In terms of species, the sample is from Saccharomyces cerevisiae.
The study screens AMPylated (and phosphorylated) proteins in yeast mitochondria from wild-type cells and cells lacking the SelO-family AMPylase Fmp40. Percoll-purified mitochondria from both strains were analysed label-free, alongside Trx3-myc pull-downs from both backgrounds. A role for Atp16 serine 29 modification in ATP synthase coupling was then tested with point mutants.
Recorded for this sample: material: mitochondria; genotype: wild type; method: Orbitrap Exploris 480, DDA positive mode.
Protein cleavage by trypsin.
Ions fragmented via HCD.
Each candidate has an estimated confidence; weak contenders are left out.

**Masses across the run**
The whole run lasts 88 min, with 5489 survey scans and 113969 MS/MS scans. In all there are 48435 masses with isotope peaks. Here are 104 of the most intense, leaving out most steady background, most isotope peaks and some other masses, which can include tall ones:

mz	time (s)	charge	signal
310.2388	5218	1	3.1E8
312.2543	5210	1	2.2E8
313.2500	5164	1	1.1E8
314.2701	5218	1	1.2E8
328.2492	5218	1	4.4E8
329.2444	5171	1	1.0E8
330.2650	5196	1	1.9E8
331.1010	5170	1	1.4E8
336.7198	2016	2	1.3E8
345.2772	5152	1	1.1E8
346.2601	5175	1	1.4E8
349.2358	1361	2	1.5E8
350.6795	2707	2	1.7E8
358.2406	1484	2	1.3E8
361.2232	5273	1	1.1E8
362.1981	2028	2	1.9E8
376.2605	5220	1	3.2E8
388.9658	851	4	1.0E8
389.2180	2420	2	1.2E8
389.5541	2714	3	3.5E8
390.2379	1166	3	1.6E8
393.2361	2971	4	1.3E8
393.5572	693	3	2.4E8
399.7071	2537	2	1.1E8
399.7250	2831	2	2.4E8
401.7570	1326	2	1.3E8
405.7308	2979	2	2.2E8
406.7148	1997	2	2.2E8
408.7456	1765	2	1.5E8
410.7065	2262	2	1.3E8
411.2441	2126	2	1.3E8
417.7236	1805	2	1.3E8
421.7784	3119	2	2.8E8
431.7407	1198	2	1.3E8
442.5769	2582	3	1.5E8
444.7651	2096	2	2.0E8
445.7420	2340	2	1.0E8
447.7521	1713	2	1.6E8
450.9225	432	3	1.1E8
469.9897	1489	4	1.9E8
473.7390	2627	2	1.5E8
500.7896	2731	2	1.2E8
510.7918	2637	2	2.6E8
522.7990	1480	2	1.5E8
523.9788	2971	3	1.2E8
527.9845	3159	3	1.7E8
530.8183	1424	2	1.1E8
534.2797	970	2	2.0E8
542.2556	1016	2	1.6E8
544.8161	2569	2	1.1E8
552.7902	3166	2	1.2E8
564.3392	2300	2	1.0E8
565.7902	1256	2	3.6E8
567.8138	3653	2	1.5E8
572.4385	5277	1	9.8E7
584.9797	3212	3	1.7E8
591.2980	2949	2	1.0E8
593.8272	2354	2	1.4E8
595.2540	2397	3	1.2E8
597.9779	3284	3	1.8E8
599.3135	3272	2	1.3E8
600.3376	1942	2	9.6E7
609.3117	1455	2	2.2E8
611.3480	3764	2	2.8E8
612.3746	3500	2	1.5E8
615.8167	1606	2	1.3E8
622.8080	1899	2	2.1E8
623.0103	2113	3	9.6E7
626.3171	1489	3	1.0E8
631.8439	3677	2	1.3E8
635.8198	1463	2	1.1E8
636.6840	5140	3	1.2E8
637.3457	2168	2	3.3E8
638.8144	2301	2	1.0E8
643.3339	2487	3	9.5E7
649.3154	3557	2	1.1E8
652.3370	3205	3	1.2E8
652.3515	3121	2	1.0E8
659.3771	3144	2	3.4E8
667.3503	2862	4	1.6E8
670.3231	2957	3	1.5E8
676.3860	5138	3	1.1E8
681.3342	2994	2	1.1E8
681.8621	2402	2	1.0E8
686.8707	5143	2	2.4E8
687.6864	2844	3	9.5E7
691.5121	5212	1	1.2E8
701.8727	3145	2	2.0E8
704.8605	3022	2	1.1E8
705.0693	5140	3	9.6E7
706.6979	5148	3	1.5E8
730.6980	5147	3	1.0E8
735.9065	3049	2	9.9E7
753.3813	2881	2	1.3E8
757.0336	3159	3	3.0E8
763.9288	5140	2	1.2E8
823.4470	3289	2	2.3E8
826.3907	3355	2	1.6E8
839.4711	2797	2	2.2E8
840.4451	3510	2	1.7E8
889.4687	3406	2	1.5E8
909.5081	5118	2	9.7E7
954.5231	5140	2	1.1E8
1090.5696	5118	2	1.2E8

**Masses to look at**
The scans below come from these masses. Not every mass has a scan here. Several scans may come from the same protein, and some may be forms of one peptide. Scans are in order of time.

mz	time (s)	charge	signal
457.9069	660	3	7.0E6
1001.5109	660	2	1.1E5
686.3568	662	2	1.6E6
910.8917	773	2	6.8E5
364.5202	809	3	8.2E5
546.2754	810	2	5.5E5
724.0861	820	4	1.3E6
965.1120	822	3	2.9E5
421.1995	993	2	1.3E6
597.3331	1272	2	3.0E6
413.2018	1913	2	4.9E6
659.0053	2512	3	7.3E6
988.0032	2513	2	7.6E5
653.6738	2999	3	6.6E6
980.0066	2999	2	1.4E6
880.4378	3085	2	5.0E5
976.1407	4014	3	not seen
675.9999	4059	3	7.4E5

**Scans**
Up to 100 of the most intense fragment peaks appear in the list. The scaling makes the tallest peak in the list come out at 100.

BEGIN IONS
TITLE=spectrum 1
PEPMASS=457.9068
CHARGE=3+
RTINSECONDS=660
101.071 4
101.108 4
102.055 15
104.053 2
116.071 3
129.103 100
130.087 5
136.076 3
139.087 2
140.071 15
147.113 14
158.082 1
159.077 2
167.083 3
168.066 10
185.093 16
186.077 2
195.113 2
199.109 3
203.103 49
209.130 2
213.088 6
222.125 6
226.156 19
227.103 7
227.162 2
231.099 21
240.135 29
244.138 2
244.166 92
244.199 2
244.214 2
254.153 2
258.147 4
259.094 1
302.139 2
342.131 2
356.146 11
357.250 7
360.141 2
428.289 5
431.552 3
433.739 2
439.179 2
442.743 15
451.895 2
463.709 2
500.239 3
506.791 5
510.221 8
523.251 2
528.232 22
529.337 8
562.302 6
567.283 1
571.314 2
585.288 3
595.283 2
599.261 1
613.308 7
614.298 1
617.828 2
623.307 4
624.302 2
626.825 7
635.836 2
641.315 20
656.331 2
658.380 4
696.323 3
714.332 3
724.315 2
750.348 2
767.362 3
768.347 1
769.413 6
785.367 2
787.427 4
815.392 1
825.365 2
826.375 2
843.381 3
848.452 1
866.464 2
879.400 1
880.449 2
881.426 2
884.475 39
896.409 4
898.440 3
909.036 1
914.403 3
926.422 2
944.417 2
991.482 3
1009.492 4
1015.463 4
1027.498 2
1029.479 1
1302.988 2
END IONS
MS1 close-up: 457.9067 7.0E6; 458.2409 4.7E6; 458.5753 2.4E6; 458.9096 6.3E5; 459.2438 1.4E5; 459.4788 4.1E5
Hits:
- TEEKPEETAIPK (very high, 99%)
Source protein: Mitochondrial distribution and morphology protein 38 (MDM38, Q08179)
Peak identities: y1 147.11 | y2 244.17 | y3 357.25 | y4 428.29 | y5 529.34 | y6 658.38 | y7 787.43 | y8 884.48 | y8++ 442.74 | y9++ 506.79 | y10++ 571.31 | y11++ 635.84 | b2 231.10 | b3 360.14 | b5 585.29 | b6 714.33 | b7 843.38 | b8 944.42 | b9 1015.46 | b11++ 613.31 | y1-H2O 129.10 | y1-NH3 130.09 | y2-H2O 226.16 | y7-H2O 769.41 | y8-H2O 866.46 | y8-H2O++ 433.74 | y10-H2O++ 562.30 | y11-H2O++ 626.83 | b2-H2O 213.09 | b3-H2O 342.13 | b5-H2O 567.28 | b6-H2O 696.32 | b7-H2O 825.37 | b8-H2O 926.42 | b8-H2O++ 463.71 | a2 203.10 | precursor-H2O+++ 451.90 | int. PE-CO 199.11 | int. PE 227.10 | int. EK-H2O 240.14 | int. EK 258.15 | int. EE 259.09 | int. ETA 302.14 | int. PEE 356.15 | int. PEETA 528.23 | int. PEETAI 641.32 | imm K 101.11 | imm E 102.06

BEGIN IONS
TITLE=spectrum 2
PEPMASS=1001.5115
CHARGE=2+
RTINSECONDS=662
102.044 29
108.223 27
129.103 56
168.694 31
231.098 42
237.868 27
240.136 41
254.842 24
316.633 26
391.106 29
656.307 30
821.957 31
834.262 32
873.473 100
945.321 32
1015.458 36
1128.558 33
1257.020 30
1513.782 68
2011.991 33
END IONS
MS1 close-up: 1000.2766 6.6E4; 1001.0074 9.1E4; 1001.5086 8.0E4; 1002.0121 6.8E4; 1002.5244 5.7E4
Hits:
- TEEKPEETAIPKEEATAK picked at isotope +1 (low, 60%)
Source protein: Mitochondrial distribution and morphology protein 38 (MDM38, Q08179), if the peptide is right
Peak identities: y8 873.47 | y14 1513.78 | b2 231.10 | b9 1015.46 | b10 1128.56 | y1-H2O 129.10

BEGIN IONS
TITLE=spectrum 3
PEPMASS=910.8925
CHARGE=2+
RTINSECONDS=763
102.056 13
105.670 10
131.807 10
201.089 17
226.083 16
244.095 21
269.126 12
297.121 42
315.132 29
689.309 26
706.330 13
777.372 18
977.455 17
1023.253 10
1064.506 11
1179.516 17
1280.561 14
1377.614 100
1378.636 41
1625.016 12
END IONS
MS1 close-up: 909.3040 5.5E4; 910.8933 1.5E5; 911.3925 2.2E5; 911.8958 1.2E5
Hits:
- ENAEPTDSAEATEAEEK (very high, 99%)
Source protein: Mitochondrial distribution and morphology protein 38 (MDM38, Q08179)
Peak identities: y6 706.33 | y7 777.37 | y9 977.46 | y11 1179.52 | y12 1280.56 | y13 1377.61 | y13++ 689.31 | b2 244.10 | b3 315.13 | b2-H2O 226.08 | b3-H2O 297.12 | a1 102.06 | int. AE 201.09

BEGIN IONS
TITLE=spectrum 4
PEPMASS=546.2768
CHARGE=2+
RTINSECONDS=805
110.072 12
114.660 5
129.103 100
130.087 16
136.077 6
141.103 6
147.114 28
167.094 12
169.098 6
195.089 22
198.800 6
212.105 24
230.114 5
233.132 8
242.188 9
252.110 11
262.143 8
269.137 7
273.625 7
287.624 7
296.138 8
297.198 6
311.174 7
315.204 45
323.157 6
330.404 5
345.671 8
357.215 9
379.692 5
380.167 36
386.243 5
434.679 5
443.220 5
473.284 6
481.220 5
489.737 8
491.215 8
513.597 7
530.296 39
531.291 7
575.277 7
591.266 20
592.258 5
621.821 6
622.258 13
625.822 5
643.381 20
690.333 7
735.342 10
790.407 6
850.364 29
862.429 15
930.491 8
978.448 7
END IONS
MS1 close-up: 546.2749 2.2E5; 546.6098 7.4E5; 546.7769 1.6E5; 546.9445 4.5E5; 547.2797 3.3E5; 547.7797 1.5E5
Hits:
- LKDIMNDDK (very high, 99%)
Source protein: Mitochondrial distribution and morphology protein 38 (MDM38, Q08179)
Peak identities: y1 147.11 | y2 262.14 | y4 491.22 | y5 622.26 | y6 735.34 | y7 850.36 | y8 978.45 | y8++ 489.74 | b2 242.19 | b3 357.22 | y1-H2O 129.10 | y1-NH3 130.09 | y8-NH3++ 481.22
Likely also present: GHGQPNVGTM[Oxidation]LGSAPAK, 3+, precursor 546.61. Ions: b2 195.09 | b3 252.11 | y3 315.20 | y4 386.24 | y6 530.30 | b6 591.27 | y7 643.38 | b7 690.33

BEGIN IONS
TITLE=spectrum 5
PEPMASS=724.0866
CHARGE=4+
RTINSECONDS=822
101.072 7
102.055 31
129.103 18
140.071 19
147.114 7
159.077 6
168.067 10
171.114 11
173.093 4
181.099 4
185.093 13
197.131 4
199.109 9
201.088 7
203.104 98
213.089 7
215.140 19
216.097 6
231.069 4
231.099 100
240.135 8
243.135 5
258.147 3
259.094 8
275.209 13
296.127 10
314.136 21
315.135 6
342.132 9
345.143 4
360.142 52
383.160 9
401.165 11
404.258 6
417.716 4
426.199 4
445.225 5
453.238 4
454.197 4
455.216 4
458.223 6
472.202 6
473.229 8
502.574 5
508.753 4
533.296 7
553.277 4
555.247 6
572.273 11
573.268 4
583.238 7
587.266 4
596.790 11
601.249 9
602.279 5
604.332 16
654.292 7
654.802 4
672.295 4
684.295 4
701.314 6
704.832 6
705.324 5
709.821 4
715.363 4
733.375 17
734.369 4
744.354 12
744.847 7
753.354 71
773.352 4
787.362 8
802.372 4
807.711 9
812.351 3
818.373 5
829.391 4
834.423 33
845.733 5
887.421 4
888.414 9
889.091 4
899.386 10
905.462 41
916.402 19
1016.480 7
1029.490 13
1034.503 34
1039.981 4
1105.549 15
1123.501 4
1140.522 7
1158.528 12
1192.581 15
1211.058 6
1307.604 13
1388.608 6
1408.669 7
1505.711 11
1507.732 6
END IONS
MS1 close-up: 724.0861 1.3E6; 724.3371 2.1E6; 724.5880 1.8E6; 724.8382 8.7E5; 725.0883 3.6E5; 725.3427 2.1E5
Hits:
- TEEISQEKENAEPTDSAEATEAEEKK (very high, 99%)
Source protein: Mitochondrial distribution and morphology protein 38 (MDM38, Q08179)
Peak identities: y1 147.11 | y2 275.21 | y3 404.26 | y4 533.30 | y5 604.33 | y6 733.38 | y7 834.42 | y7++ 417.72 | y8 905.46 | y8++ 453.24 | y9 1034.50 | y10 1105.55 | y10++ 553.28 | y11 1192.58 | y11++ 596.79 | y12 1307.60 | y13 1408.67 | y13++ 704.83 | y14 1505.71 | y14++ 753.35 | y14+++ 502.57 | y22++ 1211.06 | y22+++ 807.71 | y24+++ 888.41 | b2 231.10 | b3 360.14 | b4 473.23 | b12 1388.61 | b25+++ 916.40 | y1-H2O 129.10 | y4-H2O++ 258.15 | y6-H2O 715.36 | y9-H2O 1016.48 | y9-H2O++ 508.75 | y14-H2O++ 744.35 | y14-NH3++ 744.85 | y21-H2O++ 1158.53 | b2-H2O 213.09 | b3-H2O 342.13 | b4-H2O 455.22 | a2 203.10 | int. SA 159.08 | int. PT-CO 171.11 | int. AT 173.09 | int. PT-H2O 181.10 | int. PT 199.11 | int. AE 201.09 | int. EI-CO 215.14 | int. SQ 216.10 | int. EI 243.14 | int. EE 259.09 | int. PTD-H2O 296.13 | int. PTD 314.14 | int. ENA 315.14 | int. SQE 345.14 | int. PTDSAE 601.25 | imm Q 101.07 | imm E 102.06

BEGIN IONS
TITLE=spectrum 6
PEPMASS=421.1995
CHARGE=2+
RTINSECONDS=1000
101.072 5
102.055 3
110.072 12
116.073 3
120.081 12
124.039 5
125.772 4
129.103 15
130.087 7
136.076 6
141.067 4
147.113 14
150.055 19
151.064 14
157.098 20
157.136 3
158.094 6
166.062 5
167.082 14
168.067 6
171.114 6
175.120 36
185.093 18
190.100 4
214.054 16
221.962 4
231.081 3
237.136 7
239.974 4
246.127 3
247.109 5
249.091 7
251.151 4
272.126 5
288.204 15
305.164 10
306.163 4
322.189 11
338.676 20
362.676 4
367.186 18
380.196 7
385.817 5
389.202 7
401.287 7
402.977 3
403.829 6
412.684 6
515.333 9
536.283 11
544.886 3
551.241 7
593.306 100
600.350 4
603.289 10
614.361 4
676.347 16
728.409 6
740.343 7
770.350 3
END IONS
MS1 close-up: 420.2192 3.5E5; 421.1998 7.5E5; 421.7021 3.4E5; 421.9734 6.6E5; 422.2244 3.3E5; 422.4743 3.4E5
Hits:
- TM[Oxidation]GDVFR (very high, 99%)
Source protein: Mitochondrial distribution and morphology protein 38 (MDM38, Q08179)
Peak identities: y1 175.12 | y2 322.19 | y4 536.28 | y5 593.31 | y6 740.34 | b2 249.09 | y1-NH3 158.09 | y2-NH3 305.16 | y6-CH4SO 676.35 | b2-CH4SO 185.09 | b2-H2O 231.08 | precursor-CH4SO++ 389.20 | precursor-NH3++ 412.68 | int. GDV 272.13 | imm F 120.08

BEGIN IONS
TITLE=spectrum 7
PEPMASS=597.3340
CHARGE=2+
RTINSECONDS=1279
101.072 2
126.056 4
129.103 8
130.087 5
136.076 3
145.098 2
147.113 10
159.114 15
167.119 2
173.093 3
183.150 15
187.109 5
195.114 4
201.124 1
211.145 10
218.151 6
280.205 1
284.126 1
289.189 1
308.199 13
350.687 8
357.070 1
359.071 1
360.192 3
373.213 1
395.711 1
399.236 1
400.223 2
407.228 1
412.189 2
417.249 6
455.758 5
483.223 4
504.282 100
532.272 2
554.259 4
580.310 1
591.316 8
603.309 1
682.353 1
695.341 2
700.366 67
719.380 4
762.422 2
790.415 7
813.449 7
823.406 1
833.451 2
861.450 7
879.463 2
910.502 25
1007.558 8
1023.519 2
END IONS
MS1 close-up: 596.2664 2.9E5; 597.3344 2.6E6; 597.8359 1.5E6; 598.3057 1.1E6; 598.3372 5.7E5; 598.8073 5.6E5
Hits:
- SVPPIPADQAAK (very high, 99%)
Source protein: Mitochondrial distribution and morphology protein 38 (MDM38, Q08179)
Peak identities: y1 147.11 | y2 218.15 | y3 289.19 | y4 417.25 | y5 532.27 | y6 603.31 | y7 700.37 | y7++ 350.69 | y8 813.45 | y8++ 407.23 | y9 910.50 | y9++ 455.76 | y10 1007.56 | y10++ 504.28 | b2 187.11 | y1-H2O 129.10 | y1-NH3 130.09 | y2-NH3 201.12 | y4-H2O 399.24 | y4-NH3 400.22 | y7-H2O 682.35 | a2 159.11 | int. PP-CO 167.12 | int. PI-CO 183.15 | int. PP 195.11 | int. PI 211.15 | int. PAD 284.13 | int. PPI 308.20 | int. PADQA 483.22 | int. PADQAA 554.26 | int. PPIPAD 591.32 | imm Q 101.07
Likely also present: TAISQDGSAFAK, 2+, precursor 598.30. Ions: b2 173.09 | b4 373.21 | y6 580.31 | y7 695.34 | y10 1023.52

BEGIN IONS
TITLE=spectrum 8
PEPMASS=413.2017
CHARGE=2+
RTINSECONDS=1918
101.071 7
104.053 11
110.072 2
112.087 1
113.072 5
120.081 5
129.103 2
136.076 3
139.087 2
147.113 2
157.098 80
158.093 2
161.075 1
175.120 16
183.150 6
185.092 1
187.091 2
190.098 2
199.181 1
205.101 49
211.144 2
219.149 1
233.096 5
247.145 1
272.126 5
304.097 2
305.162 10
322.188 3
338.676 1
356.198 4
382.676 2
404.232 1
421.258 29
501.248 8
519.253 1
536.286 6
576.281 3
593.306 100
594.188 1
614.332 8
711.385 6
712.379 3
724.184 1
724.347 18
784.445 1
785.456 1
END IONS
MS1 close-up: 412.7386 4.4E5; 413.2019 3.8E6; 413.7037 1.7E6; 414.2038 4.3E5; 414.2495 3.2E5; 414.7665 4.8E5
Compared with scan 6, the neutral mass is about 16.00 Da lighter. Shared peaks include that scan's y1, y2, y4 and y5. Moved by the same mass: scan 6's b2 to 233.10, y6 to 724.35.
Hits:
- TMGDVFR (very high, 99%)
Source protein: Mitochondrial distribution and morphology protein 38 (MDM38, Q08179)
Peak identities: y1 175.12 | y2 322.19 | y3 421.26 | y4 536.29 | y5 593.31 | y6 724.35 | b2 233.10 | y1-NH3 158.09 | y2-NH3 305.16 | y3-NH3 404.23 | y4-NH3 519.25 | y5-NH3 576.28 | a2 205.10 | int. VF-CO 219.15 | int. VF 247.15 | int. GDV 272.13 | int. MGD 304.10 | imm M 104.05 | imm R-NH3 112.09 | imm F 120.08

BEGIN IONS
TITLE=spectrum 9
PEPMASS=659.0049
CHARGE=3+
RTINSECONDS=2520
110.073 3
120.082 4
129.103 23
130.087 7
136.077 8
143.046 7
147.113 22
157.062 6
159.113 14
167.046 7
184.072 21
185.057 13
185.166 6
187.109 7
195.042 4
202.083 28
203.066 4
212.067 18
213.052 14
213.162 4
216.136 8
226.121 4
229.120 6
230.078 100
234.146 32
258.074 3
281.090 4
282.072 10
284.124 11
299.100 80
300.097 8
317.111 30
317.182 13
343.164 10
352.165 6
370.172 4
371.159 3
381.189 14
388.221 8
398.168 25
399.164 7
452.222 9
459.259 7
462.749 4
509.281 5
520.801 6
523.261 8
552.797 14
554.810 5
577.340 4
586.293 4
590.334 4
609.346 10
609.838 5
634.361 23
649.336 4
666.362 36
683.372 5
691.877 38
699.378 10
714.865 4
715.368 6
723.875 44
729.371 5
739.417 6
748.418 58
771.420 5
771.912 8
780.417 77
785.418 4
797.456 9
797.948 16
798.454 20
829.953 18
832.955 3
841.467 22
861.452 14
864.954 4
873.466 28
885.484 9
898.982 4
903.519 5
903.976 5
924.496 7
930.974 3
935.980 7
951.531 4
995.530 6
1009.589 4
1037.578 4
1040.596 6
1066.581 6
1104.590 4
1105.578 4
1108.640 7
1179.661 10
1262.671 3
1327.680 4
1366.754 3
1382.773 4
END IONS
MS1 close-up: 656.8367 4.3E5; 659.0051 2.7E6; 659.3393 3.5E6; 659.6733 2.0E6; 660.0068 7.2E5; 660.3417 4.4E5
Hits:
- NDSVLDNLSRPQLAAM[Oxidation]SK (very high, 99%)
Source protein: Mitochondrial distribution and morphology protein 38 (MDM38, Q08179)
Peak identities: y1 147.11 | y2 234.15 | y4 452.22 | y5 523.26 | y8 861.45 | y9++ 509.28 | y10 1104.59 | y10++ 552.80 | y11++ 609.35 | y12++ 666.36 | y13++ 723.88 | y14++ 780.42 | y15++ 829.95 | y16++ 873.47 | y17++ 930.97 | b2 230.08 | b3 317.11 | y1-H2O 129.10 | y1-NH3 130.09 | y2-H2O 216.14 | y3-CH4SO 317.18 | y4-CH4SO 388.22 | y5-CH4SO 459.26 | y8-CH4SO 797.46 | y10-CH4SO 1040.60 | y10-CH4SO++ 520.80 | y11-CH4SO++ 577.34 | y12-CH4SO++ 634.36 | y13-CH4SO++ 691.88 | y13-H2O++ 714.87 | y13-NH3++ 715.37 | y14-CH4SO++ 748.42 | y14-H2O++ 771.42 | y14-NH3++ 771.91 | y15-CH4SO++ 797.95 | y16-CH4SO++ 841.47 | y16-NH3++ 864.95 | y17-CH4SO++ 898.98 | b2-H2O 212.07 | b2-NH3 213.05 | b3-H2O 299.10 | b4-H2O 398.17 | a2 202.08 | int. SV-CO 159.11 | int. DS-H2O 185.06 | int. VL-CO 185.17 | int. SV 187.11 | int. DS 203.07 | int. VL 213.16 | int. PQ 226.12 | int. LD 229.12 | int. LDN 343.16 | y15-CH4SO++ isotope 798.45

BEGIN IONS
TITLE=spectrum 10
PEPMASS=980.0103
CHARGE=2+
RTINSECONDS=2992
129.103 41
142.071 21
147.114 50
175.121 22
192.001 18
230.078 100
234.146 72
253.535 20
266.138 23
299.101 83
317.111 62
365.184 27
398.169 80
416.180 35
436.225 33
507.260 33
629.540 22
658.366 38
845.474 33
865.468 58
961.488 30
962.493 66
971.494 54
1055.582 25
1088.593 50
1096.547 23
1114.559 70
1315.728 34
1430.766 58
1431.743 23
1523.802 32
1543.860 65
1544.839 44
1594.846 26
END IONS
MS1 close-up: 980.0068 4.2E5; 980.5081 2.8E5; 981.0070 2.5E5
Compared with scan 9, this peptide measures about 15.99 Da lighter. Shared peaks include scan 9's b2, b3, y1 and y2. Moved by the same mass, divided by the ion's charge: scan 9's y4 to 436.23, y8 to 845.47, y10 to 1088.59, y12++ to 658.37, y16++ to 865.47.
Hits:
- NDSVLDNLSRPQLAAMSK (very high, 99%)
Source protein: Mitochondrial distribution and morphology protein 38 (MDM38, Q08179)
Peak identities: y1 147.11 | y2 234.15 | y3 365.18 | y4 436.23 | y5 507.26 | y8 845.47 | y10 1088.59 | y12 1315.73 | y12++ 658.37 | y13 1430.77 | y14 1543.86 | y16++ 865.47 | b2 230.08 | b3 317.11 | b4 416.18 | b10 1114.56 | b14 1523.80 | b15 1594.85 | y1-H2O 129.10 | b3-H2O 299.10 | b4-H2O 398.17 | b10-H2O 1096.55 | precursor-NH3++ 971.49

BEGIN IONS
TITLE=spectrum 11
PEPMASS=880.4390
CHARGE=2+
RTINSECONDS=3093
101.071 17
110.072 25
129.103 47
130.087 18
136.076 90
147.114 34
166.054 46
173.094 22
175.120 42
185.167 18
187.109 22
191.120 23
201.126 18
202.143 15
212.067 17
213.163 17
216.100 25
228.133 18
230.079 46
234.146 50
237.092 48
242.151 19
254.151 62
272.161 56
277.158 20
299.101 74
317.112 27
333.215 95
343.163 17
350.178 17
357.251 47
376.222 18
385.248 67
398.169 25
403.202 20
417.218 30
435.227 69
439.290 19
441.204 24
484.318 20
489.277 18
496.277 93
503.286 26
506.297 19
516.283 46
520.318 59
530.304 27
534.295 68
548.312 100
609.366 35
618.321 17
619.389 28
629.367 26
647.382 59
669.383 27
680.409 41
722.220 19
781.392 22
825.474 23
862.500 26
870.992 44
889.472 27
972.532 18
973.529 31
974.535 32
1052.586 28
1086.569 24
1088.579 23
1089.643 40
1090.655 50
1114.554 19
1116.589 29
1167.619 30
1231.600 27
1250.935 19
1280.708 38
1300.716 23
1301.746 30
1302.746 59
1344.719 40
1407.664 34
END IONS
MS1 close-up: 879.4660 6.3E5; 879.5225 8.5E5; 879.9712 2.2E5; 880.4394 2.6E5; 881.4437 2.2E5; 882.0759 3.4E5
Compared with scan 9, this peptide measures about 215.13 Da lighter. The peaks in common include scan 9's b2 and b3. Moved by the same mass: that scan's y4 to 237.09 (y2 here), y10 to 889.47 (y8 here).
Hits:
- NDSVLDNLSRPQLAAM[Oxidation] (very high, 98%)
Source protein: Mitochondrial distribution and morphology protein 38 (MDM38, Q08179)
Peak identities: y1 166.05 | y2 237.09 | y8 889.47 | y10 1116.59 | y11 1231.60 | y12 1344.72 | b2 230.08 | b3 317.11 | b10 1114.55 | y2-CH4SO 173.09 | y4-H2O 403.20 | y10-CH4SO 1052.59 | y11-CH4SO 1167.62 | y12-CH4SO 1280.71 | b2-H2O 212.07 | b3-H2O 299.10 | b4-H2O 398.17 | a10 1086.57 | imm Q 101.07

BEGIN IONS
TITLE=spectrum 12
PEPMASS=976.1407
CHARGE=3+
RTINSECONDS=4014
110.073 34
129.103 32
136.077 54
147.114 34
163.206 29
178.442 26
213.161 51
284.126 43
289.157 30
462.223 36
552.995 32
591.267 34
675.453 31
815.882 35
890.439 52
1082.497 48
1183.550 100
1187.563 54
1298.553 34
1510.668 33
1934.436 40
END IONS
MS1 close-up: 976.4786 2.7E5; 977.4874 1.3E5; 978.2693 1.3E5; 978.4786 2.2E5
Hits:
- TSEFLHETLEESNLITYNTIEN[Deamidated]AEK (high, 85%)
Source protein: Mitochondrial distribution and morphology protein 38 (MDM38, Q08179)
Peak identities: y1 147.11 | y4 462.22 | y5 591.27 | y9 1082.50 | y10 1183.55 | b10 1187.56 | b14++ 815.88 | y1-H2O 129.10 | imm H 110.07 | imm Y 136.08

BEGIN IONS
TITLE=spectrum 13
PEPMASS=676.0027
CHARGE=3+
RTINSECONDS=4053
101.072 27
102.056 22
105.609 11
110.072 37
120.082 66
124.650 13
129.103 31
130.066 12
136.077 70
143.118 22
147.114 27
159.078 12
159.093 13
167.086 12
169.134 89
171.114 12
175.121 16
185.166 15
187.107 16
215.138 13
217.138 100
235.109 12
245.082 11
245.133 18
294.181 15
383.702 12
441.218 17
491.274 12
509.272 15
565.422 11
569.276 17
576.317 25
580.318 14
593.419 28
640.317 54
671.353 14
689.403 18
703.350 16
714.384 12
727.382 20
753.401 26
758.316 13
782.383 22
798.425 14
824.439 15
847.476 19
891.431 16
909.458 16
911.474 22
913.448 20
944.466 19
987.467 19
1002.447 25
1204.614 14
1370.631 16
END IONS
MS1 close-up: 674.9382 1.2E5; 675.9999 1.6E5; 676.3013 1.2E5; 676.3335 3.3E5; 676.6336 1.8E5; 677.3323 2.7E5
Hits:
- IMTFQHDEISAIAQM[Oxidation]FK (very high, 99%)
Source protein: Mitochondrial distribution and morphology protein 38 (MDM38, Q08179)
Peak identities: y1 147.11 | y2 294.18 | y3 441.22 | y4 569.28 | y5 640.32 | y6 753.40 | y7 824.44 | y8 911.47 | y12++ 703.35 | y15++ 891.43 | b2 245.13 | b8 1002.45 | y1-H2O 129.10 | y5-CH4SO 576.32 | y6-CH4SO 689.40 | y8-CH4SO 847.48 | a2 217.14 | imm Q 101.07 | imm E 102.06 | imm H 110.07 | imm F 120.08

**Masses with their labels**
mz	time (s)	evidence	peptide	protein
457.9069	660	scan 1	TEEKPEETAIPK	MDM38
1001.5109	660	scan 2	TEEKPEETAIPKEEATAK picked at isotope +1 (uncertain)	MDM38, if the peptide is right
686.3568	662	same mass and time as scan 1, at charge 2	TEEKPEETAIPK	MDM38
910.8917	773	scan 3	ENAEPTDSAEATEAEEK	MDM38
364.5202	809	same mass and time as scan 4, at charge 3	LKDIMNDDK	MDM38
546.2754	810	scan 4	LKDIMNDDK	MDM38
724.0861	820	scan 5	TEEISQEKENAEPTDSAEATEAEEKK	MDM38
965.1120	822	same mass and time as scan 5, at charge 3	TEEISQEKENAEPTDSAEATEAEEKK	MDM38
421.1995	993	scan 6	TM[Oxidation]GDVFR	MDM38
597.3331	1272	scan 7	SVPPIPADQAAK	MDM38
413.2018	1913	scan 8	TMGDVFR	MDM38
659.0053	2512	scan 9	NDSVLDNLSRPQLAAM[Oxidation]SK	MDM38
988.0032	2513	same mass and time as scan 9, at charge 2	NDSVLDNLSRPQLAAM[Oxidation]SK	MDM38
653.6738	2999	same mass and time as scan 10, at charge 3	NDSVLDNLSRPQLAAMSK	MDM38
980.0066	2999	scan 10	NDSVLDNLSRPQLAAMSK	MDM38
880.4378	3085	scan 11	NDSVLDNLSRPQLAAM[Oxidation]	MDM38
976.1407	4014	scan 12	TSEFLHETLEESNLITYNTIEN[Deamidated]AEK	MDM38
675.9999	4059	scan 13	IMTFQHDEISAIAQM[Oxidation]FK	MDM38

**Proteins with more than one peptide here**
- Scans 1, 3, 4, 5, 6, 7, 8, 9, 10, 11, 12 and 13: 10 peptides of Mitochondrial distribution and morphology protein 38 (MDM38, Q08179). These scans cover residues 132-138, 190-214, 233-267, 288-296, 437-448, 481-506 and 555-566 of its 573 residues. Scan 2 may belong here too.